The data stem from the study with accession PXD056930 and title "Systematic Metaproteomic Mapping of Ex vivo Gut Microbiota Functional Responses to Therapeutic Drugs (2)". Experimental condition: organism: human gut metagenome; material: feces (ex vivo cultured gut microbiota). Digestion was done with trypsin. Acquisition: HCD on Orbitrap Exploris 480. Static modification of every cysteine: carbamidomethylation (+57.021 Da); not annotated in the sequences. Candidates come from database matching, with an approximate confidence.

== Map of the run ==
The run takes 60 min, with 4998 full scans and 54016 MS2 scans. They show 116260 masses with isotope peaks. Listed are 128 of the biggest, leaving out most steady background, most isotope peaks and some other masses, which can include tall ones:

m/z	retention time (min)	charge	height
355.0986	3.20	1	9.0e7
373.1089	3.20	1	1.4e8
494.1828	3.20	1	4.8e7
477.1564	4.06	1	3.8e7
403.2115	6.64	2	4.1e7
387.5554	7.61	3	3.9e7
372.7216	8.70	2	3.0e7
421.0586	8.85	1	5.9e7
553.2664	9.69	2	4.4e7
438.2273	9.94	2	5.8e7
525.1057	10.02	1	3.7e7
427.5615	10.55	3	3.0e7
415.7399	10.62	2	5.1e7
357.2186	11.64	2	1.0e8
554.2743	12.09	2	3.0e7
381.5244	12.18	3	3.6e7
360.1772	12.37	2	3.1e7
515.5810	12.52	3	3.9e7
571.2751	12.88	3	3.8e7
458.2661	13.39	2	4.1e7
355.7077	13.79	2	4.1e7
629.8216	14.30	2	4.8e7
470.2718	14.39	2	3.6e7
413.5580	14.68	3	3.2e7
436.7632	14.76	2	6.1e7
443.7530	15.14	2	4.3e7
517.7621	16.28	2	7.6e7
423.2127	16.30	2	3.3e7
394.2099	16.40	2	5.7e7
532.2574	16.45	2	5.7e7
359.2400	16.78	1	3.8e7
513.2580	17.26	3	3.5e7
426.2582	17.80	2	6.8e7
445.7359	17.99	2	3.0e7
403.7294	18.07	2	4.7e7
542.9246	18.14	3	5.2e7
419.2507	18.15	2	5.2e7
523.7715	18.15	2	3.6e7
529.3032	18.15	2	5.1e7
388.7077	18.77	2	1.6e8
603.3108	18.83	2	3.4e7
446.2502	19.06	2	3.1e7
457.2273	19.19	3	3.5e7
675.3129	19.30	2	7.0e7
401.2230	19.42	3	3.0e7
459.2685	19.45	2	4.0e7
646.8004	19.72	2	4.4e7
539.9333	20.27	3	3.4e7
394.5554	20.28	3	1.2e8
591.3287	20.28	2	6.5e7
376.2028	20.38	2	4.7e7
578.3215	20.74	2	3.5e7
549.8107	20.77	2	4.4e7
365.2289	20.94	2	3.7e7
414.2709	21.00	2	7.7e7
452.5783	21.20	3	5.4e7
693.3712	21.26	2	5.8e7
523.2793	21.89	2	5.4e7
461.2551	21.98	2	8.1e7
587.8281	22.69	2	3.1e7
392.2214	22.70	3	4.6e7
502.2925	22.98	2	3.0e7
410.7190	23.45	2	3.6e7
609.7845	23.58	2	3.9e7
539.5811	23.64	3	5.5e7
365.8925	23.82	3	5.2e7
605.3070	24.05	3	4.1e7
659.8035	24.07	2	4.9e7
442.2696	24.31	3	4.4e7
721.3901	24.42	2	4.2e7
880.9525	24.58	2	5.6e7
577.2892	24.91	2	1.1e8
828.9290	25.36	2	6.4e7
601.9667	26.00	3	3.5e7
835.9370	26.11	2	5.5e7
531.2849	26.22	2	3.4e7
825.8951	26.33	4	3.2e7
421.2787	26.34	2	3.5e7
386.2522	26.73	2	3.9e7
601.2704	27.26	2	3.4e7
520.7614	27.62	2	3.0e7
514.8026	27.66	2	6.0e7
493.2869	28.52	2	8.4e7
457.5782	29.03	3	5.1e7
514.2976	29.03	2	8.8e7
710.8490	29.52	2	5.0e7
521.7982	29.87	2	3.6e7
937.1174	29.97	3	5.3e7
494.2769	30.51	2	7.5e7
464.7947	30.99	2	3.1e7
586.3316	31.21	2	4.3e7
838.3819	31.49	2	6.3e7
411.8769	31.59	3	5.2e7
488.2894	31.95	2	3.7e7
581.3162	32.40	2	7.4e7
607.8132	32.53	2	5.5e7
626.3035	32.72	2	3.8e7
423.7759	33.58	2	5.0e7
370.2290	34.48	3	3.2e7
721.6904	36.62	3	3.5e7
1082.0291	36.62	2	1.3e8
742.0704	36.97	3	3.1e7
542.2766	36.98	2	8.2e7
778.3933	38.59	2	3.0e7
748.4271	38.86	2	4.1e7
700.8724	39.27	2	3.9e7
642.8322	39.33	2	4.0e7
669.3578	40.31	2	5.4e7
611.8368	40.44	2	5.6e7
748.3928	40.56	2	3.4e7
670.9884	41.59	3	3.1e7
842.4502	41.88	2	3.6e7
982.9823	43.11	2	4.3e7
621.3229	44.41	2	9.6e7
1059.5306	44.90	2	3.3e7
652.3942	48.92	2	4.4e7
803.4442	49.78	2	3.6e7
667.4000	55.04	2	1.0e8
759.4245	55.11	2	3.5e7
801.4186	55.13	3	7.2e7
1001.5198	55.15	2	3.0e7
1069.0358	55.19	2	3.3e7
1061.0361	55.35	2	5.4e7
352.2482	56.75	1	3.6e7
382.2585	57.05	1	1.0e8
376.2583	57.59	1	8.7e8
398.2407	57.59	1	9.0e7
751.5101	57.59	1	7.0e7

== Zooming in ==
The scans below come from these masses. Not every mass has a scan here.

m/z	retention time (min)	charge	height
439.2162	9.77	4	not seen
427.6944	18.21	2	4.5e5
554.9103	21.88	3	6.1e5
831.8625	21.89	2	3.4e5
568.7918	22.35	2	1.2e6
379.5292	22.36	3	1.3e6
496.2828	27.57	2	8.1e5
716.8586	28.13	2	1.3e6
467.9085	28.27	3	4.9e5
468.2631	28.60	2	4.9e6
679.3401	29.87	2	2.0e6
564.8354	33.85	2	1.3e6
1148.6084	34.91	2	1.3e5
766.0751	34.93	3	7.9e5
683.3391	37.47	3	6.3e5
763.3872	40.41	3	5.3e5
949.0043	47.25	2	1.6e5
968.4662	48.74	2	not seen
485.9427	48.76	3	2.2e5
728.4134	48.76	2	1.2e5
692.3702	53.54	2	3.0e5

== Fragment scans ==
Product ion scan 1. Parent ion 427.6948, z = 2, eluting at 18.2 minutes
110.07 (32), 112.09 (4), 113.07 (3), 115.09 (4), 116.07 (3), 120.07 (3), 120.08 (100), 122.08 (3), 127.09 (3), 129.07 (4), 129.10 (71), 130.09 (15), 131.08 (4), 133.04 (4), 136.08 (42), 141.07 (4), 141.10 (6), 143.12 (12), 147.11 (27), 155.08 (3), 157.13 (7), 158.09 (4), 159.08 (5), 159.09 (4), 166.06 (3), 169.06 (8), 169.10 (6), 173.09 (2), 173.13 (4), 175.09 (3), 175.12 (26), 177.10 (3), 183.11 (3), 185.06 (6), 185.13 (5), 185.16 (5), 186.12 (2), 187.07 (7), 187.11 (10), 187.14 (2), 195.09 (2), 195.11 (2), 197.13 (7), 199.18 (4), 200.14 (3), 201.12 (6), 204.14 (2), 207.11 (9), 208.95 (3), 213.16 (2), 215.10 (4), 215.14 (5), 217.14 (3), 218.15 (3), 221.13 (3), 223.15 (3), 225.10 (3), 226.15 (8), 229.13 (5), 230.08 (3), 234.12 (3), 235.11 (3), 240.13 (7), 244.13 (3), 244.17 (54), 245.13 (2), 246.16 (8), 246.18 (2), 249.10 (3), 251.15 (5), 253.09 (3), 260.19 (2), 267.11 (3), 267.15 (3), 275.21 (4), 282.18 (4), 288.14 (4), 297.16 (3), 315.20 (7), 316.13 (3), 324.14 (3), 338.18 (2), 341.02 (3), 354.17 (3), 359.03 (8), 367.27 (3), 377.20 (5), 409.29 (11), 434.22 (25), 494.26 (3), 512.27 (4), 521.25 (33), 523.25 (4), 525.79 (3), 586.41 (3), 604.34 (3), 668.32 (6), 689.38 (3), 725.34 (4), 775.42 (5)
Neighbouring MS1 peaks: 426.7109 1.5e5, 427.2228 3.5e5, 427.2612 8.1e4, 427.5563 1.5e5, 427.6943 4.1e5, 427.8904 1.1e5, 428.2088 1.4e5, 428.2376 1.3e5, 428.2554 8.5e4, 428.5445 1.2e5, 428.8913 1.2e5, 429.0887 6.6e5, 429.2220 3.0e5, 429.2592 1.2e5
Identified fragments:
175.12 → y1 +R
246.16 → y2 +A
377.20 → y3 +M
434.22 → y4 +G
521.25 → y5 +S
668.32 → y6 +F
725.34 → y7 +G
187.07 → b2 +EG
158.09 → y1-NH3
229.13 → y2-NH3
354.17 → y7-H2O²⁺
169.06 → b2-H2O
316.13 → b3-H2O
159.08 → a2
112.09 → Imm-R-NH3
120.08 → Imm-F
Best hit: EGFSGMAR
Assignment confidence: secure

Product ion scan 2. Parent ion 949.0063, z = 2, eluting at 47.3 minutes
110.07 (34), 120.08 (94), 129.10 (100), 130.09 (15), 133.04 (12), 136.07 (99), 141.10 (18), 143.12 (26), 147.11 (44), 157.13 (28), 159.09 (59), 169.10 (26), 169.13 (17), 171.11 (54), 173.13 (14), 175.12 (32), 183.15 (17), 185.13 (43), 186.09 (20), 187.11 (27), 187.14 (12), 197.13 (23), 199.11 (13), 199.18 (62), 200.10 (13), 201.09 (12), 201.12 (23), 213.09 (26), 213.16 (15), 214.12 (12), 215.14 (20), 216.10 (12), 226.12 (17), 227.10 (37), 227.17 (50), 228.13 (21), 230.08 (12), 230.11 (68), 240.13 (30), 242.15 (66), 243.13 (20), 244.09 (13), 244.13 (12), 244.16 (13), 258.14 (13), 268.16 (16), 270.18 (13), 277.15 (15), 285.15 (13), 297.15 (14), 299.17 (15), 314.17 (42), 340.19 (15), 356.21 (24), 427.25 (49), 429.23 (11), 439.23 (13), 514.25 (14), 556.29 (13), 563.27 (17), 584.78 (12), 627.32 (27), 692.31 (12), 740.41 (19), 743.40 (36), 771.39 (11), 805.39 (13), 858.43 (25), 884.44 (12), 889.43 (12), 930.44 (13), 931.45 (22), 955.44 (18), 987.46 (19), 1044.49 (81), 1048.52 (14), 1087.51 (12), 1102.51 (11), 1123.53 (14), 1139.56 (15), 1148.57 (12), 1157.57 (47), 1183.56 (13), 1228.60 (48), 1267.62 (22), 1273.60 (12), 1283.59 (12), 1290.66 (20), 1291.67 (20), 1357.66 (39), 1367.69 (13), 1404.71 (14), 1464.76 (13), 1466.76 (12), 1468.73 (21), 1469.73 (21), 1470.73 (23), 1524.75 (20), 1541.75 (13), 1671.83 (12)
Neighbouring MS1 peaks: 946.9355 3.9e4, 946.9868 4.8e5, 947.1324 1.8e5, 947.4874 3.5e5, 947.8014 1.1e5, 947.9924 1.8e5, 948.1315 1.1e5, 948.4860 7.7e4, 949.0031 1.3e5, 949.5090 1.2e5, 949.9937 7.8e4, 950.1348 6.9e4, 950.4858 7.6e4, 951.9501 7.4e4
Identified fragments:
429.23 → y4
743.40 → y7 +GRT
858.43 → y8 +D
987.46 → y9 +E
1044.49 → y10 +G
1157.57 → y11 +L
1228.60 → y12 +A
1357.66 → y13 +E
1470.73 → y14 +L
1541.75 → y15 +A
771.39 → y15²⁺
227.17 → b2 +II
356.21 → b3 +E
427.25 → b4 +A
740.41 → b7 +LEA
1367.69 → b13
1468.73 → b14 +T
185.13 → y2-H2O
314.17 → y3-H2O
1139.56 → y11-H2O
1524.75 → y15-NH3
199.18 → a2
242.15 → ALG internal
1469.73 → b14+i
Best hit: IIEALEALGEDGRTPELA
Assignment confidence: probable

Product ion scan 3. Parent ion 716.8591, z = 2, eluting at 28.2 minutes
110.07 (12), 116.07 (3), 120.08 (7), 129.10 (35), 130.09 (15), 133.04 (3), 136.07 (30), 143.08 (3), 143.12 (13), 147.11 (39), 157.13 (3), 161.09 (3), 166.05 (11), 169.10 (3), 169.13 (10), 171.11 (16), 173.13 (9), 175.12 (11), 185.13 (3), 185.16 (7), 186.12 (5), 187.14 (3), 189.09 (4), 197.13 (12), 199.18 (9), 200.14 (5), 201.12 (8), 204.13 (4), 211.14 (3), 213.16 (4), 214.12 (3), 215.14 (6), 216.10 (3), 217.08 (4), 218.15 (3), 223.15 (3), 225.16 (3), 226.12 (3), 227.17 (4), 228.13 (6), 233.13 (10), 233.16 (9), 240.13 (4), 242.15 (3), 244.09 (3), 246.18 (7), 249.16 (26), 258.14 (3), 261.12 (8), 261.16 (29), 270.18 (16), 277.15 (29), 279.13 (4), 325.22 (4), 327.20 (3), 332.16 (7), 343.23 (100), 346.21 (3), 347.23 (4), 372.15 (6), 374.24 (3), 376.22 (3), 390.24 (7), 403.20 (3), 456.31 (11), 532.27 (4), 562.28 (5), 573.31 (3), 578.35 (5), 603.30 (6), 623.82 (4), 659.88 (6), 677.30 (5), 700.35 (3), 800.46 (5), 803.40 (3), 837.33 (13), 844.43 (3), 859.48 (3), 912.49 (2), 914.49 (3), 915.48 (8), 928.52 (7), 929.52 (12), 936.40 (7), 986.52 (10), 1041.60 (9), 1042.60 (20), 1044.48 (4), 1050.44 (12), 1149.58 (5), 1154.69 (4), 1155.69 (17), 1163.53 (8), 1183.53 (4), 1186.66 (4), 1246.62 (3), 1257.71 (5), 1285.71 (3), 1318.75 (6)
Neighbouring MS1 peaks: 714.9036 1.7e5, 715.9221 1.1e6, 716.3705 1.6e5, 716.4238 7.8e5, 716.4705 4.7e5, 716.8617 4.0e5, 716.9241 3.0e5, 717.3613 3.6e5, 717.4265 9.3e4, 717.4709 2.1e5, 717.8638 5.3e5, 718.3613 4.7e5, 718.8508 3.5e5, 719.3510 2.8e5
Identified fragments:
147.11 → y1 +K
218.15 → y2 +A
376.22 → y4 +AS
562.28 → y6 +GE
677.30 → y7 +D
837.33 → y8 +C
936.40 → y9 +V
1050.44 → y10 +N
1163.53 → y11 +L
171.11 → b2 +GI
270.18 → b3 +V
129.10 → y1-H2O
130.09 → y1-NH3
200.14 → y2-H2O
201.12 → y2-NH3
143.12 → a2
133.04 → Imm-C(cam)
Best hit: GIVLNVCDGEASAK
Assignment confidence: secure
Likely interfering peptide: IYILQARPETVK, charge 2, m/z 715.92; its peaks: y2 246.18, b2 277.15, y3 347.23, b3 390.24, y7 800.46, y9 1041.60

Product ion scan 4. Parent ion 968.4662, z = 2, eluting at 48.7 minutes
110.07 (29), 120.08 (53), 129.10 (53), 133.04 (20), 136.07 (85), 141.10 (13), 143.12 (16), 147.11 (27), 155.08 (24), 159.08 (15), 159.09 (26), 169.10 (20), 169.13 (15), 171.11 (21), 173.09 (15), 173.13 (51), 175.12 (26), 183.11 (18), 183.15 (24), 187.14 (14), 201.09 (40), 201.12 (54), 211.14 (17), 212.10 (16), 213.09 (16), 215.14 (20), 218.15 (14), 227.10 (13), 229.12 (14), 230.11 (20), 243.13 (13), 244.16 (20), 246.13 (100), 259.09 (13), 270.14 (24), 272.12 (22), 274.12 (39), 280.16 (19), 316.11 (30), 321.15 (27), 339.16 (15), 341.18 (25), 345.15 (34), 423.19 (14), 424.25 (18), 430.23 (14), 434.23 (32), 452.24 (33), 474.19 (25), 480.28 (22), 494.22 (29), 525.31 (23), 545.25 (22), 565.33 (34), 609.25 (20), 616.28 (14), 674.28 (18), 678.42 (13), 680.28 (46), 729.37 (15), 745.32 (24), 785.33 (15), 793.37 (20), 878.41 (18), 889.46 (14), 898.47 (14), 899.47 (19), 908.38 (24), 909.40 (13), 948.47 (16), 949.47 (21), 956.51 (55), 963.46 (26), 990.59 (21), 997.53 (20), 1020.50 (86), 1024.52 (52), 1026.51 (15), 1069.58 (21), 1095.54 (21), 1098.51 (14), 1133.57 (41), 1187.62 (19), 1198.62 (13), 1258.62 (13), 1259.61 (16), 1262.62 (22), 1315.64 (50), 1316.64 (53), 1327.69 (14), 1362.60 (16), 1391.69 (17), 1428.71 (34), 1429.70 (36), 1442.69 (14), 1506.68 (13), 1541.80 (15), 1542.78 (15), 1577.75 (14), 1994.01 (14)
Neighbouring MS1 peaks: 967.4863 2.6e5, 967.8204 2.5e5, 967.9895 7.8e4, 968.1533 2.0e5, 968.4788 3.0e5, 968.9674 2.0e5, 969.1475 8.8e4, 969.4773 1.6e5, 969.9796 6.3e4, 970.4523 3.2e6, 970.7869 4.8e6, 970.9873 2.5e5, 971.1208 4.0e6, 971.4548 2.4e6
Identified fragments:
147.11 → y1 +K
423.19 → y3 +M[Oxidation]E
494.22 → y4 +A
609.25 → y5 +D
680.28 → y6 +A
793.37 → y7 +I
963.46 → y9 +GL
1020.50 → y10 +G
1133.57 → y11 +I
1262.62 → y12 +E
1506.68 → y14 +DE
201.12 → b2 +SI
430.23 → b5 +SAA
545.25 → b6 +D
674.28 → b7 +E
1442.69 → b15
129.10 → y1-H2O
616.28 → y6-CH4SO
729.37 → y7-CH4SO
899.47 → y9-CH4SO
1069.58 → y11-CH4SO
1198.62 → y12-CH4SO
183.11 → b2-H2O
270.14 → b3-H2O
341.18 → b4-H2O
785.33 → b8-H2O
173.13 → a2
212.10 → SAA-H2O internal
230.11 → SAA internal
316.11 → ADE internal
Best hit: SISAADEEIGGLIADAM[Oxidation]EK
Assignment confidence: secure

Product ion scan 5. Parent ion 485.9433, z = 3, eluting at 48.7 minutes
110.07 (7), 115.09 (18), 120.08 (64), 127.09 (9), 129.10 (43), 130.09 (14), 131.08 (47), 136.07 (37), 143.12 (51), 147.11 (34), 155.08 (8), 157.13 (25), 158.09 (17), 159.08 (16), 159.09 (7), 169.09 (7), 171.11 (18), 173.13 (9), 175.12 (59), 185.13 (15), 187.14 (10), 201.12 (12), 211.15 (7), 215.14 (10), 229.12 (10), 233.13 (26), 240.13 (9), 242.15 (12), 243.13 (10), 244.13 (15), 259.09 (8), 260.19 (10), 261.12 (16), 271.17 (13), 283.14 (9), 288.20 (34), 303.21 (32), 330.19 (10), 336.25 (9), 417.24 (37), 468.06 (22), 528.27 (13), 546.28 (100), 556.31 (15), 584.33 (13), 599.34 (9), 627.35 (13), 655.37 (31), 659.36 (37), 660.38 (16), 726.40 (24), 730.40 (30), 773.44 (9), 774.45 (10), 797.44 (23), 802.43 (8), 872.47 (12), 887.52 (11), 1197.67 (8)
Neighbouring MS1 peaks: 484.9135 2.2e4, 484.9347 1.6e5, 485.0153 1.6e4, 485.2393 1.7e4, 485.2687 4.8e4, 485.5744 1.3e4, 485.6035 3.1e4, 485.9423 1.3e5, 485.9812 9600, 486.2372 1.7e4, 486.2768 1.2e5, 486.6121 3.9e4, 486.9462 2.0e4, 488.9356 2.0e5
Identified fragments:
175.12 → y1 +R
288.20 → y2 +L
417.24 → y3 +E
546.28 → y4 +E
659.36 → y5 +I
330.19 → y5²⁺
730.40 → y6 +A
872.47 → y8 +AA
171.11 → b2 +GI
243.13 → b5²⁺ +DKA
584.33 → b6 +V
655.37 → b7 +A
726.40 → b8 +A
797.44 → b9 +A
158.09 → y1-NH3
271.17 → y2-NH3
528.27 → y4-H2O
143.12 → a2
157.13 → AI-CO internal
185.13 → AI internal
201.12 → ID-CO internal
229.12 → ID internal
242.15 → AVA internal
244.13 → DK internal
259.09 → EE internal
Best hit: GIDKAVAAAIEELR
Assignment confidence: secure

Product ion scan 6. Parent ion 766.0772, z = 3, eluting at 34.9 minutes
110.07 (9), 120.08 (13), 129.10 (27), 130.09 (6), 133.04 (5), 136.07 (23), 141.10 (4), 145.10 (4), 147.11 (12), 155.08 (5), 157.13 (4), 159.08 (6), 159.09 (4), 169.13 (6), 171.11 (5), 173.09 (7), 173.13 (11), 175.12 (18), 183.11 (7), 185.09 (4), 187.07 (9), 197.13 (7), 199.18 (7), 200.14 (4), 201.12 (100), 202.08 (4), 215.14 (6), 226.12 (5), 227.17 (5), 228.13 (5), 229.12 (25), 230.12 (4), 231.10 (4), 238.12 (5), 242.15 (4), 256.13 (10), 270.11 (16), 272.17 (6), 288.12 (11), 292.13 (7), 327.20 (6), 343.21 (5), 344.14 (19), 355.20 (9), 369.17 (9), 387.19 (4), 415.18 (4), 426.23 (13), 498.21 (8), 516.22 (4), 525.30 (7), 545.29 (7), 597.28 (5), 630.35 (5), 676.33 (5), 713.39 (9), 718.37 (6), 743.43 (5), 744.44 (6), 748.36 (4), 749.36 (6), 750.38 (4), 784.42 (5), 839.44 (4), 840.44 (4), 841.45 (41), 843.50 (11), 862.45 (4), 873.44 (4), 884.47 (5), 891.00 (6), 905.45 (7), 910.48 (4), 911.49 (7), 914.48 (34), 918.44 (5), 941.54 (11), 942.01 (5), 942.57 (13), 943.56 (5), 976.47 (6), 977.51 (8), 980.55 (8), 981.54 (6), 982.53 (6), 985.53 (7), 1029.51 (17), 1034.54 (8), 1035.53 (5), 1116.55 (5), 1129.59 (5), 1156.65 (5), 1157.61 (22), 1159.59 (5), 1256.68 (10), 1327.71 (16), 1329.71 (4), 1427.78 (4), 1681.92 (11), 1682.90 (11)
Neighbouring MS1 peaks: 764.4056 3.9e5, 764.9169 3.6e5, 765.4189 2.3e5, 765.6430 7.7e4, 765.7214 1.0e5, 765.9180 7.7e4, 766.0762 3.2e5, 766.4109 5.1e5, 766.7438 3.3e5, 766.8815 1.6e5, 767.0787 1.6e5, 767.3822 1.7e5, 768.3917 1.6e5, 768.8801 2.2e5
Identified fragments:
175.12 → y1 +R
718.37 → y6
914.48 → y8 +PV
1029.51 → y9 +D
1157.61 → y10 +K
1256.68 → y11 +V
1327.71 → y12 +A
1681.92 → y16
841.45 → y16²⁺
891.00 → y17²⁺ +V
1034.54 → y20²⁺ +DAT
229.12 → b2 +DI
344.14 → b3 +D
415.18 → b4 +A
516.22 → b5 +T
784.42 → y15-NH3²⁺
498.21 → b5-H2O
597.28 → b6-H2O
201.12 → a2
387.19 → a4
238.12 → PSA-H2O internal
242.15 → AVA internal
256.13 → PSA internal
270.11 → DAT-H2O internal
288.12 → DAT internal
426.23 → PSAVA internal
525.30 → PSAVAV internal
Best hit: DIDATVPSAVAVKDPVVVETDR
Assignment confidence: probable

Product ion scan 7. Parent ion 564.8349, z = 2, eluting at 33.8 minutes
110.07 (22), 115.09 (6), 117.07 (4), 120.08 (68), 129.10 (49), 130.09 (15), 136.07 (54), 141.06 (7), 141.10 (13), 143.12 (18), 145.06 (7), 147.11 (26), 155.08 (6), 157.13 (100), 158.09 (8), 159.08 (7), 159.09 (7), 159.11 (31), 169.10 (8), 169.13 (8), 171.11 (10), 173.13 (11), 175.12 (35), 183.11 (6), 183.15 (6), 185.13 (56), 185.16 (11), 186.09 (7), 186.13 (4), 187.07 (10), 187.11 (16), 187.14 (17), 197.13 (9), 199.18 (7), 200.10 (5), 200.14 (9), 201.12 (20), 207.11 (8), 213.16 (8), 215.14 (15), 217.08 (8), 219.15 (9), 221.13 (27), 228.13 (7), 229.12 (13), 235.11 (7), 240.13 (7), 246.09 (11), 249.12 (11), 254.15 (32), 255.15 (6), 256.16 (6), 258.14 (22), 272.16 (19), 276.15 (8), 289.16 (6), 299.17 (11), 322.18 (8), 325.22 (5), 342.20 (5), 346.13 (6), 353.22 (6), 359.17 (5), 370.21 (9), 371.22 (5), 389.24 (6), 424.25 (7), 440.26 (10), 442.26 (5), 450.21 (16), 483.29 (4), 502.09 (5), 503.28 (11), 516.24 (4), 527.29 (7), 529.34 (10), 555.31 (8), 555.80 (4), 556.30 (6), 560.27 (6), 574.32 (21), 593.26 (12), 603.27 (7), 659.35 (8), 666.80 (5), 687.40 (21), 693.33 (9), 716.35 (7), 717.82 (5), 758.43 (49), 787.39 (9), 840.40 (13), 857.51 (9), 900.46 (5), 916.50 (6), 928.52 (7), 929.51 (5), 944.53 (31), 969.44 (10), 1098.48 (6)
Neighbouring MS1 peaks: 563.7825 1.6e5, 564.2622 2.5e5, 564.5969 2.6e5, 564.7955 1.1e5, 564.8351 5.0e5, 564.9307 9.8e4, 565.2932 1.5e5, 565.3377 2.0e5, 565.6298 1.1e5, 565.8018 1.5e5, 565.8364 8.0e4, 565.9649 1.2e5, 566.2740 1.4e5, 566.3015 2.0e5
Identified fragments:
147.11 → y1 +K
276.15 → y2 +E
389.24 → y3 +I
503.28 → y4 +N
574.32 → y5 +A
687.40 → y6 +L
758.43 → y7 +A
857.51 → y8 +V
944.53 → y9 +S
185.13 → b2 +AL
272.16 → b3 +S
442.26 → b5 +VA
129.10 → y1-H2O
130.09 → y1-NH3
258.14 → y2-H2O
556.30 → y5-H2O
254.15 → b3-H2O
353.22 → b4-H2O
424.25 → b5-H2O
157.13 → a2
256.16 → ALA internal
299.17 → LAN internal
370.21 → ALAN internal
Best hit: ALSVALANIEK
Assignment confidence: secure

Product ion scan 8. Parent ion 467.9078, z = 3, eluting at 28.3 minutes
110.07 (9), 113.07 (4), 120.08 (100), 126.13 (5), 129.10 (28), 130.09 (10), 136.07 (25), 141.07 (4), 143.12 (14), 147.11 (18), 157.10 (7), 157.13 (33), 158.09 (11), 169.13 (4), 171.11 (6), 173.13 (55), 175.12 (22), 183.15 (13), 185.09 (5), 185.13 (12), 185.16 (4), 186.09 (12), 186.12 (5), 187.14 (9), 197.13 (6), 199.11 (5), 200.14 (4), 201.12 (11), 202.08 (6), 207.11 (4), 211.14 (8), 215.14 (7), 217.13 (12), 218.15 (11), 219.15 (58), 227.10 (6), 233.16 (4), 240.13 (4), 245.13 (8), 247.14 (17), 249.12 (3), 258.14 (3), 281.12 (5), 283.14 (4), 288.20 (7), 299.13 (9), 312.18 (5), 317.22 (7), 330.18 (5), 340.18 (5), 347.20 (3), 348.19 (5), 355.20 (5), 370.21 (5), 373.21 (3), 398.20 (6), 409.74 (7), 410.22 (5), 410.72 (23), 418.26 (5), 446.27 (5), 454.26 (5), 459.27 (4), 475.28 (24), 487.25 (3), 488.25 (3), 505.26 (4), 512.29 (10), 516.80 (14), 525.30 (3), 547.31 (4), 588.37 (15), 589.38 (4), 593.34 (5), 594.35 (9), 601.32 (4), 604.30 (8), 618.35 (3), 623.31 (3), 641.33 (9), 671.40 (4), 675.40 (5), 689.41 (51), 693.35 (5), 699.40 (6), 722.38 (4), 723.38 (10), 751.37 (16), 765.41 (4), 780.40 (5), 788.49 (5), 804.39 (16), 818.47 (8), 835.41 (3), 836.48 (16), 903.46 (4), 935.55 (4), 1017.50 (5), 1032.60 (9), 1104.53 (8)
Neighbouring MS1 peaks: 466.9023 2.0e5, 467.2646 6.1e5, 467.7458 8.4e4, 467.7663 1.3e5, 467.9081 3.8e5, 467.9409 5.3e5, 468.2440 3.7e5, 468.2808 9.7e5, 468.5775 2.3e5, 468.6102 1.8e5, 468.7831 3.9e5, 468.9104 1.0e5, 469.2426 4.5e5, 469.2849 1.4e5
Identified fragments:
175.12 → y1 +R
312.18 → y2 +H
512.29 → y4 +SI
641.33 → y5 +E
804.39 → y6 +Y
903.46 → y7 +V
1017.50 → y8 +N
1104.53 → y9 +S
201.12 → b2 +SL
158.09 → y1-NH3
173.13 → a2
110.07 → Imm-H
136.07 → Imm-Y
Best hit: SLPSNVYESIHR
Assignment confidence: secure
Likely interfering peptide: VFTIGTVAK, charge 2, m/z 468.28; its peaks: y1 147.11, y2 218.15, b2 247.14, y3 317.22, b3 348.19, y4 418.26, y5 475.28, y6 588.37, y7 689.41, y8 836.48

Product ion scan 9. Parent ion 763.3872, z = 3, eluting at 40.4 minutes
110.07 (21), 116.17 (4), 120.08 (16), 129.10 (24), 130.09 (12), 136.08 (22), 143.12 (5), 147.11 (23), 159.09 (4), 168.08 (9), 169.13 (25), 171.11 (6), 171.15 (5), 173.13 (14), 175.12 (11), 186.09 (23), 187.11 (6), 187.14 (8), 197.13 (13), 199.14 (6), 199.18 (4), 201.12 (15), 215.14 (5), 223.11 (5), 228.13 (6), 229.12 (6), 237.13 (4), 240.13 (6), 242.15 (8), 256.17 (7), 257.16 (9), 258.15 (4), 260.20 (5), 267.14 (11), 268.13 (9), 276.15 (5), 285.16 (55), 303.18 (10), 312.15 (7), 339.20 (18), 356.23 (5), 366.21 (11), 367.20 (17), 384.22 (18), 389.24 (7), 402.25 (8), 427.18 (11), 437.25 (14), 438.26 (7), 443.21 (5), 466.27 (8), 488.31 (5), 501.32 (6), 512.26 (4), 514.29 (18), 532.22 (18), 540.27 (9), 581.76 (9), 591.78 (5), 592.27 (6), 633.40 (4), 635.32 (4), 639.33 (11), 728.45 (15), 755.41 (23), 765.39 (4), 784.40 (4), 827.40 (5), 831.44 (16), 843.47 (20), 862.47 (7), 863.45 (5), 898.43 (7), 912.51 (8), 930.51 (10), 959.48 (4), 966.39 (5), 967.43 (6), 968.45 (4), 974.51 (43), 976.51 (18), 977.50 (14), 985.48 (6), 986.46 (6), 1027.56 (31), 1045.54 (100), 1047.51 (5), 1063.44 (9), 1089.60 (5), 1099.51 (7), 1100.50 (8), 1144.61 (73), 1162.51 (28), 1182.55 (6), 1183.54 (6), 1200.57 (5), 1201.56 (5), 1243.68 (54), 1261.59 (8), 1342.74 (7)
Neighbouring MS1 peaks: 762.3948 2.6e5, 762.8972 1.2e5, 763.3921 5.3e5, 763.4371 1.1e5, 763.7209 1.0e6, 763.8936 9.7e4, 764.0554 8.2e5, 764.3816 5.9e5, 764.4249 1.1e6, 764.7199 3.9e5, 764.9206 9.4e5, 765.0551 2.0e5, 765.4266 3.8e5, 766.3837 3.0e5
Identified fragments:
147.11 → y1 +K
276.15 → y2 +E
389.24 → y3 +I
831.44 → y7
930.51 → y8 +V
1027.56 → y9 +P
514.29 → y9²⁺
197.13 → b2 +VP
827.40 → b8
1162.51 → b11 +YGD
581.76 → b11²⁺
1261.59 → b12 +V
129.10 → y1-H2O
130.09 → y1-NH3
258.15 → y2-H2O
367.20 → b4-H2O
169.13 → a2
312.15 → DVP internal
427.18 → PVDD internal
540.27 → PVDDI internal
639.33 → PVDDIV internal
110.07 → Imm-H
120.08 → Imm-F
136.08 → Imm-Y
Best hit: VPTSTHGFYGDVPVDDIVIEK
Assignment confidence: secure

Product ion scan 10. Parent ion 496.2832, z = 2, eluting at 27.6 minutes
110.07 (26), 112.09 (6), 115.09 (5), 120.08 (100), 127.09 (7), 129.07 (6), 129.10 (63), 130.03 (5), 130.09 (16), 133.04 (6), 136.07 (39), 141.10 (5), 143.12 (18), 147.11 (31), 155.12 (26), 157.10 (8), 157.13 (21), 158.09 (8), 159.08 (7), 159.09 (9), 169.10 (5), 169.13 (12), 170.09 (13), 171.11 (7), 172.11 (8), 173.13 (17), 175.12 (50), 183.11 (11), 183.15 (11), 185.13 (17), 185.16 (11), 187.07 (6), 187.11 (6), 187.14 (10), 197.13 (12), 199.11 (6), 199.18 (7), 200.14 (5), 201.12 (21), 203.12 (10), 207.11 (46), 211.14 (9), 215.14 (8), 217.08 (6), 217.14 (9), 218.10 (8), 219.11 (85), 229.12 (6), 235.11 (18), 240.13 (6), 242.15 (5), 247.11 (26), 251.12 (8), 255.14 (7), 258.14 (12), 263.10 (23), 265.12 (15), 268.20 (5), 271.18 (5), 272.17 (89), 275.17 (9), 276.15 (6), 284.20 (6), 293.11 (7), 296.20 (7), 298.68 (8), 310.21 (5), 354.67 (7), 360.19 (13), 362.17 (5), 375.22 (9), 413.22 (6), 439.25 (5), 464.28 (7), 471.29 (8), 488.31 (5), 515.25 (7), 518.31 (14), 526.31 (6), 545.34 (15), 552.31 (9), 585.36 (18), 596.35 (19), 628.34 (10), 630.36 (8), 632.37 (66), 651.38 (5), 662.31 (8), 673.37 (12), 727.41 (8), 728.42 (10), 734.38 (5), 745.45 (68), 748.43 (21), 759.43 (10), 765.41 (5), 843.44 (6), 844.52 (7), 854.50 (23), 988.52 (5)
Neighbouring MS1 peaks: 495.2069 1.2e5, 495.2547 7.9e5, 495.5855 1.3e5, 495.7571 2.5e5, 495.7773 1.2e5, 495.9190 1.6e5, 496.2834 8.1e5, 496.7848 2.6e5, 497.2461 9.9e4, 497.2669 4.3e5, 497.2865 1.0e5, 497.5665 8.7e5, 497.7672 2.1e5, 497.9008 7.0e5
Identified fragments:
175.12 → y1 +R
545.34 → y5
632.37 → y6 +S
745.45 → y7 +I
844.52 → y8 +V
247.11 → b2 +M[Oxidation]V
360.19 → b3 +I
158.09 → y1-NH3
271.18 → y2-NH3
471.29 → y4-NH3
183.11 → b2-CH4SO
296.20 → b3-CH4SO
219.11 → a2
240.13 → ISG-H2O internal
258.14 → ISG internal
112.09 → Imm-R-NH3
Best hit: M[Oxidation]VISGSLLR
Assignment confidence: secure

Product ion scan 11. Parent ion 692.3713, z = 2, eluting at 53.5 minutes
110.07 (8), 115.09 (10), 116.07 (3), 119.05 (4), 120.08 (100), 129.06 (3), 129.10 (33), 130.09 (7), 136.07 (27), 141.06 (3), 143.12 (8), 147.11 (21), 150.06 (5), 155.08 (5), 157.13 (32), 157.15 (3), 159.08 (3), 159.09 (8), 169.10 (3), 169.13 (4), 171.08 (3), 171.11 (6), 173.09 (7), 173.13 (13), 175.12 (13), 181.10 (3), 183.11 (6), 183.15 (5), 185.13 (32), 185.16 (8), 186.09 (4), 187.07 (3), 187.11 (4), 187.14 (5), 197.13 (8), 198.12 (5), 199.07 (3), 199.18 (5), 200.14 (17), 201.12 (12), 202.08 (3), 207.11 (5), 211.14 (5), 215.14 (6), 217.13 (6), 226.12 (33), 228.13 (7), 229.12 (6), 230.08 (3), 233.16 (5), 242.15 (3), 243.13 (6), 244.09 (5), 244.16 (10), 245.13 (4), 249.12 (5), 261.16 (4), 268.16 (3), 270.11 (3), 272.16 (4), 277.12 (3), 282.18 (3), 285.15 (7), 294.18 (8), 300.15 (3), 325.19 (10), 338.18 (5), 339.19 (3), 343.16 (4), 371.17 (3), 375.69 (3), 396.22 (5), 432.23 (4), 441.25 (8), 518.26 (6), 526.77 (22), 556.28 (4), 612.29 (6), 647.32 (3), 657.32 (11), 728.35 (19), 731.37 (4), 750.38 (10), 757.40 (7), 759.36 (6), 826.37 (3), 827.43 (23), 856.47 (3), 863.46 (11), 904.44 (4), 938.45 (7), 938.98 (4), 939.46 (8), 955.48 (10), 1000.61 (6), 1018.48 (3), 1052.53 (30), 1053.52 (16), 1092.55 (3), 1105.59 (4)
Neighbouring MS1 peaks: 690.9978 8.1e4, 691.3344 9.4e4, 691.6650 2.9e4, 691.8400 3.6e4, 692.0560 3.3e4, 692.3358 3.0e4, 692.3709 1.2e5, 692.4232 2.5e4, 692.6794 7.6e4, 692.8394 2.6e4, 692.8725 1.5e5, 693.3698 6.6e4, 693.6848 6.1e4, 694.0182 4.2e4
Identified fragments:
147.11 → y1 +K
294.18 → y2 +F
441.25 → y3 +F
556.28 → y4 +D
657.32 → y5 +T
728.35 → y6 +A
827.43 → y7 +V
955.48 → y8 +Q
1052.53 → y9 +P
526.77 → y9²⁺
185.13 → b2 +AL
129.10 → y1-H2O
130.09 → y1-NH3
938.45 → y8-NH3
518.26 → y9-NH3²⁺
157.13 → a2
272.16 → VAT internal
325.19 → PQV internal
396.22 → PQVA internal
612.29 → PQVATD internal
120.08 → Imm-F
939.46 → y8-NH3+i
Best hit: ALFPQVATDFFK
Assignment confidence: secure

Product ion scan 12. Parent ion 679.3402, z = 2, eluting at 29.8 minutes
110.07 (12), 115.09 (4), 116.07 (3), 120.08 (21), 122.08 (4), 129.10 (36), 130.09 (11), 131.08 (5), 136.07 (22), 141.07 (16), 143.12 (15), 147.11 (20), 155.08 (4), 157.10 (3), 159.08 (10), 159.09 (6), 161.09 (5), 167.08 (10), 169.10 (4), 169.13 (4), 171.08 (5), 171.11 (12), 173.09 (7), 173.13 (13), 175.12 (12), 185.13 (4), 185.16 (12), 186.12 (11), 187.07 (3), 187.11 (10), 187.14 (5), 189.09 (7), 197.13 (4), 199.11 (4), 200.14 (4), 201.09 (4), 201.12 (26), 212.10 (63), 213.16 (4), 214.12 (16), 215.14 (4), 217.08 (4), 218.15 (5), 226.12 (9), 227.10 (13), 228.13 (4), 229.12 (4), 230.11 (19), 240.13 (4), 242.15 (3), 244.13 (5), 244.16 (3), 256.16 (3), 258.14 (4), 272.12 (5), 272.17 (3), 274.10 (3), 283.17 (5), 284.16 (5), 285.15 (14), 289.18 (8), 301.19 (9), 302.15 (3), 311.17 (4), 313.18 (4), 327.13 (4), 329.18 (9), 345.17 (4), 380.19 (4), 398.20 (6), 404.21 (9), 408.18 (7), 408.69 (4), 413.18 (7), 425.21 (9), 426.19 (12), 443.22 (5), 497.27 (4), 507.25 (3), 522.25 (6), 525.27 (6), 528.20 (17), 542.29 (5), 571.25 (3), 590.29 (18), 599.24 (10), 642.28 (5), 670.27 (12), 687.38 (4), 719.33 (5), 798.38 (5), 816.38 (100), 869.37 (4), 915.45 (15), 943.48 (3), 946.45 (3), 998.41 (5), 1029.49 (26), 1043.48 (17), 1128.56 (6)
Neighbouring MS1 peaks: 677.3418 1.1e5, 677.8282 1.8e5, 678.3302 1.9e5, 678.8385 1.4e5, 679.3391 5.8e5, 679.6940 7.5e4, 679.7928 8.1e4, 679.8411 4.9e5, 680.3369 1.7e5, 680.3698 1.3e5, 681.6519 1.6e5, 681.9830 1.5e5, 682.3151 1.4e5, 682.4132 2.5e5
Identified fragments:
147.11 → y1 +K
218.15 → y2 +A
289.18 → y3 +A
404.21 → y4 +D
590.29 → y5 +W
719.33 → y6 +E
816.38 → y7 +P
408.69 → y7²⁺
915.45 → y8 +V
1029.49 → y9 +N
1128.56 → y10 +V
159.08 → b2 +GT
230.11 → b3 +A
329.18 → b4 +V
443.22 → b5 +N
542.29 → b6 +V
129.10 → y1-H2O
130.09 → y1-NH3
200.14 → y2-H2O
201.12 → y2-NH3
798.38 → y7-H2O
141.07 → b2-H2O
212.10 → b3-H2O
311.17 → b4-H2O
425.21 → b5-H2O
426.19 → b5-NH3
525.27 → b6-NH3
131.08 → a2
301.19 → a4
143.12 → AV-CO internal
155.08 → TA-H2O internal
169.13 → VP-CO internal
171.11 → AV internal
173.09 → TA internal
186.12 → VN-CO internal
187.07 → DA internal
197.13 → VP internal
199.11 → PE-CO internal
214.12 → VN internal
227.10 → PE internal
285.15 → AVN internal
313.18 → VNV internal
528.20 → PEWD internal
599.24 → PEWDA internal
670.27 → PEWDAA internal
159.09 → Imm-W
Best hit: GTAVNVPEWDAAK
Assignment confidence: secure

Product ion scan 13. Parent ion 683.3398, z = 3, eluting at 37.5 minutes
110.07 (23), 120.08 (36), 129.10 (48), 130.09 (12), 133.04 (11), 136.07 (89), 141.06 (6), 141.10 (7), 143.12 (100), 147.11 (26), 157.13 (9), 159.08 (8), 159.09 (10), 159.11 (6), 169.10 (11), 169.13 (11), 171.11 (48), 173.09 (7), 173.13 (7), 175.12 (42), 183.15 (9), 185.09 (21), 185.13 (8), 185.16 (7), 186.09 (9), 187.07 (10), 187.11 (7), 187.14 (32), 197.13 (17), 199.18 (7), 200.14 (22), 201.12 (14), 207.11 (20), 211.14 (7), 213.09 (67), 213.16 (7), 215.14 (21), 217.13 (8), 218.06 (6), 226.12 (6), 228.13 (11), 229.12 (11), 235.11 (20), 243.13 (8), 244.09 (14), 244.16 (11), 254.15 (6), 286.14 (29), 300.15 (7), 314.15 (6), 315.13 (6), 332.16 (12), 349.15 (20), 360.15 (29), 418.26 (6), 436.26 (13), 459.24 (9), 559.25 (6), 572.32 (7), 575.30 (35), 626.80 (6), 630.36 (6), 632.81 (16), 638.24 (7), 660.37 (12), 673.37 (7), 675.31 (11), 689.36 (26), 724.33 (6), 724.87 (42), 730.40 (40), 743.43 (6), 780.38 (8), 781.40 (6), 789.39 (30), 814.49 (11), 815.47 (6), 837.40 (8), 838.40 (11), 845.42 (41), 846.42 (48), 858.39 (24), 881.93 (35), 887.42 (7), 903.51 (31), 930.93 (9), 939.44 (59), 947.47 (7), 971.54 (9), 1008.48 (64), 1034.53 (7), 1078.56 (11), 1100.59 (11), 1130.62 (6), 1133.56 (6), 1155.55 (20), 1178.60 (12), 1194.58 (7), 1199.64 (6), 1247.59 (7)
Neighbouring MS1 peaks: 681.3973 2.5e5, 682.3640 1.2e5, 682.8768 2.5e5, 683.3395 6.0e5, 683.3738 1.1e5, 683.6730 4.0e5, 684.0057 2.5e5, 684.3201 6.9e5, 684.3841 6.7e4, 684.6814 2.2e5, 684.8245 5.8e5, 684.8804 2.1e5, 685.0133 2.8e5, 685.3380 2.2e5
Identified fragments:
175.12 → y1 +R
436.26 → y7²⁺
575.30 → y9²⁺ +YD
632.81 → y10²⁺ +D
689.36 → y11²⁺ +I
724.87 → y12²⁺ +A
789.39 → y13²⁺ +E
846.42 → y14²⁺ +N
881.93 → y15²⁺ +A
939.44 → y16²⁺ +D
171.11 → b2 +GL
286.14 → b3 +D
1247.59 → y10-NH3
780.38 → y13-H2O²⁺
930.93 → y16-NH3²⁺
143.12 → a2
300.15 → LDA internal
315.13 → ANE internal
136.07 → Imm-Y
Best hit: GLDANEAIDYDRVEQLAR
Assignment confidence: secure

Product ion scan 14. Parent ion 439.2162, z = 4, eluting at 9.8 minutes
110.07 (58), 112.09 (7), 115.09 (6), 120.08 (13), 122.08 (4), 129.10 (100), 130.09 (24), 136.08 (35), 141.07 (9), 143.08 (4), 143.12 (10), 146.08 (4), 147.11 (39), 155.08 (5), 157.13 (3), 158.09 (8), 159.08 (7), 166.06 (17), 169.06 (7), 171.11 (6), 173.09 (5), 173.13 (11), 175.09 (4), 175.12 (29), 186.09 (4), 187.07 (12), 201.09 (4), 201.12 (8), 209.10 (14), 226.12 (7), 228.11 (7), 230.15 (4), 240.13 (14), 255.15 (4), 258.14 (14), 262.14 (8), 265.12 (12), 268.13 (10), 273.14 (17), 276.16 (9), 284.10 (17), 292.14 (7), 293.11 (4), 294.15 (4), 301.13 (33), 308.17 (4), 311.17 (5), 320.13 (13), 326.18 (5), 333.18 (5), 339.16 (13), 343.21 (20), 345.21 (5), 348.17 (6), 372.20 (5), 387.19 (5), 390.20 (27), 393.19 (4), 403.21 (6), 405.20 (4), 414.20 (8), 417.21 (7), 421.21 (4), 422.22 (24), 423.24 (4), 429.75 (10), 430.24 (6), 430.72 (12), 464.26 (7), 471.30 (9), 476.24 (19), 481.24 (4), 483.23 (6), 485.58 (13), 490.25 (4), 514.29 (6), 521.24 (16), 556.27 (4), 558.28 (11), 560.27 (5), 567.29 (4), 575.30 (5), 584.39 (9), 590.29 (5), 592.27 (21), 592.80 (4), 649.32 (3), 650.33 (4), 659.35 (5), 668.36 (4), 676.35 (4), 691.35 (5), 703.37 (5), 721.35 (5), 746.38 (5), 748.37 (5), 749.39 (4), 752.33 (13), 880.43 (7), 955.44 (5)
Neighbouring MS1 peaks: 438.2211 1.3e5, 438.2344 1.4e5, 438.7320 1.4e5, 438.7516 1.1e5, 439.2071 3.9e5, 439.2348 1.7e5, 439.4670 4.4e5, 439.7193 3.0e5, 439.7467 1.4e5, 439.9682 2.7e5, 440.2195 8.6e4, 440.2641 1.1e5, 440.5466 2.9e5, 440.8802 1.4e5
Identified fragments: no assignments
Best hit: no reliable match

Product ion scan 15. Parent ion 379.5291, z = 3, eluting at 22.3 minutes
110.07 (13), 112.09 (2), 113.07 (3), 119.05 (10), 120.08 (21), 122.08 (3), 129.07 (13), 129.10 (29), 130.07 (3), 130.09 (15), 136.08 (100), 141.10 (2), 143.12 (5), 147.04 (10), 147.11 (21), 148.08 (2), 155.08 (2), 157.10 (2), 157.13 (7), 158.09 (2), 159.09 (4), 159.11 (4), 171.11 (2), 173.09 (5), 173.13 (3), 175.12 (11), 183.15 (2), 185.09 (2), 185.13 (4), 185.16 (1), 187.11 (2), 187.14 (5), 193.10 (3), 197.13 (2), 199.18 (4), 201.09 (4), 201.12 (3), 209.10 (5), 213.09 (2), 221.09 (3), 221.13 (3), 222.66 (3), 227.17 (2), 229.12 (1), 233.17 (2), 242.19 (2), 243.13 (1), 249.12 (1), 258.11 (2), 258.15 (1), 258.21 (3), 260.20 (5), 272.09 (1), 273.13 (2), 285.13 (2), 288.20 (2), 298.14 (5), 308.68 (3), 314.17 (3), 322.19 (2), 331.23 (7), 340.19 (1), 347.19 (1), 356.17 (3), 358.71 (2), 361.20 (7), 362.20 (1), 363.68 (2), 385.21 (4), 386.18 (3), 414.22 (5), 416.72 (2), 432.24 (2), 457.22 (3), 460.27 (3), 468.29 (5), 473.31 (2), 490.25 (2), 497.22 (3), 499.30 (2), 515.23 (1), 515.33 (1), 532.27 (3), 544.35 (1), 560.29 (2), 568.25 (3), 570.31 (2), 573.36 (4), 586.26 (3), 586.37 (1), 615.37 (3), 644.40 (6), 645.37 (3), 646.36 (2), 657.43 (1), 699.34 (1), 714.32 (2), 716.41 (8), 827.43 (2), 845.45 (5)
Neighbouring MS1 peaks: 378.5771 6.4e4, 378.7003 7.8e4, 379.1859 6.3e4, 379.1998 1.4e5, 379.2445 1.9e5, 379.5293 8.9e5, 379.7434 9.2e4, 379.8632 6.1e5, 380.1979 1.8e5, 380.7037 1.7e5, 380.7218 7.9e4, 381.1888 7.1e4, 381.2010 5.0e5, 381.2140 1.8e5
Identified fragments:
147.11 → y1 +K
260.20 → y2 +L
331.23 → y3 +A
468.29 → y4 +H
716.41 → y6 +TF
358.71 → y6²⁺
845.45 → y7 +E
221.09 → b2 +YG
129.10 → y1-H2O
130.09 → y1-NH3
242.19 → y2-H2O
414.22 → y7-H2O²⁺
193.10 → a2
129.07 → GA internal
157.13 → AL-CO internal
173.09 → AE-CO internal
185.13 → AL internal
201.09 → AE internal
209.10 → HA internal
221.13 → TF-CO internal
249.12 → TF internal
258.11 → GAE internal
285.13 → FH internal
322.19 → HAL internal
356.17 → FHA internal
386.18 → TFH internal
457.22 → TFHA internal
110.07 → Imm-H
120.08 → Imm-F
136.08 → Imm-Y
Best hit: YGAETFHALK
Assignment confidence: secure

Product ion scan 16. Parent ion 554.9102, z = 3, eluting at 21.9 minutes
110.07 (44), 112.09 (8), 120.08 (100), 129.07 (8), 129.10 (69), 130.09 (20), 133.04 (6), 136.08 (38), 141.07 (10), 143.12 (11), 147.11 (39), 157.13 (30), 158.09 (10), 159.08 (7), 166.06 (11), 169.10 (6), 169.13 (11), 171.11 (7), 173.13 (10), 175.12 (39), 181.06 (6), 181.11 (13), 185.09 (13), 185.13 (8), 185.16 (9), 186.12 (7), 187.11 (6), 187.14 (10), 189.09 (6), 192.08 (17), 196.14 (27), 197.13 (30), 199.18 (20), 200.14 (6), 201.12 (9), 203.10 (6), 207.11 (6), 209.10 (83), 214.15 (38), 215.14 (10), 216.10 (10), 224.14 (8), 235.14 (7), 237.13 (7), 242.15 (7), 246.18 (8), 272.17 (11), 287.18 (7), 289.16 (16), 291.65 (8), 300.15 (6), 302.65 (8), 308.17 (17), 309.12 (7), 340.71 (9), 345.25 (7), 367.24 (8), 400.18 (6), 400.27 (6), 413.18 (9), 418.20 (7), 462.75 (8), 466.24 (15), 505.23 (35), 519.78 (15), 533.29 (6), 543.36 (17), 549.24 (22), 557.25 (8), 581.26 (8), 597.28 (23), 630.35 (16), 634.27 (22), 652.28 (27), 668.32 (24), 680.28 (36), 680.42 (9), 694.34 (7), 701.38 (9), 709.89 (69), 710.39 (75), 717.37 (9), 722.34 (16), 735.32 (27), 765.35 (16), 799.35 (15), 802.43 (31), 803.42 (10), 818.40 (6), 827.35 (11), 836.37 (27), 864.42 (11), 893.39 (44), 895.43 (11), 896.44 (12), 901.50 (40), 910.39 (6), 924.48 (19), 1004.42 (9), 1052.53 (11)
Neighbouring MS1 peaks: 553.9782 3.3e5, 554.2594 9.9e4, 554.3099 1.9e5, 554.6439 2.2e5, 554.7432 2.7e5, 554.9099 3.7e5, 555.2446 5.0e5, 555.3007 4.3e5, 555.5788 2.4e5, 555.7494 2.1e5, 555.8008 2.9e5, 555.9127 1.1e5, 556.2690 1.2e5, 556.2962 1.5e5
Identified fragments:
175.12 → y1 +R
289.16 → y2 +N
418.20 → y3 +E
505.23 → y4 +S
634.27 → y5 +E
735.32 → y6 +T
836.37 → y7 +T
549.24 → b4
680.28 → b5 +M
827.35 → b6 +F
158.09 → y1-NH3
910.39 → b7-H2O
652.28 → a5
799.35 → a6
112.09 → Imm-R-NH3
120.08 → Imm-F
136.08 → Imm-Y
Best hit: YRDNMFTTESENR
Assignment confidence: secure

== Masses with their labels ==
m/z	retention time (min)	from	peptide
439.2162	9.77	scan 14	unknown
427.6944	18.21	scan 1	EGFSGMAR
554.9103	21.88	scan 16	YRDNMFTTESENR
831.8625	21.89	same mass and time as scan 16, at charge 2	YRDNMFTTESENR
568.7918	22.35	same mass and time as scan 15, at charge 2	YGAETFHALK
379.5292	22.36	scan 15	YGAETFHALK
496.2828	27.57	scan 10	M[Oxidation]VISGSLLR
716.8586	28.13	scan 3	GIVLNVCDGEASAK
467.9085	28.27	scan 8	SLPSNVYESIHR
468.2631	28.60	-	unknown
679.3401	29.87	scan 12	GTAVNVPEWDAAK
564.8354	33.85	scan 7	ALSVALANIEK
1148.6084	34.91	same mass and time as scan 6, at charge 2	DIDATVPSAVAVKDPVVVETDR
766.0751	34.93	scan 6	DIDATVPSAVAVKDPVVVETDR
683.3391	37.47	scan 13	GLDANEAIDYDRVEQLAR
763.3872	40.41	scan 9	VPTSTHGFYGDVPVDDIVIEK
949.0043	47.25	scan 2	IIEALEALGEDGRTPELA
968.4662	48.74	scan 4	SISAADEEIGGLIADAM[Oxidation]EK
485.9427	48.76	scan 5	GIDKAVAAAIEELR
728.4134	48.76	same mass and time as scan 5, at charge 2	GIDKAVAAAIEELR
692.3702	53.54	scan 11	ALFPQVATDFFK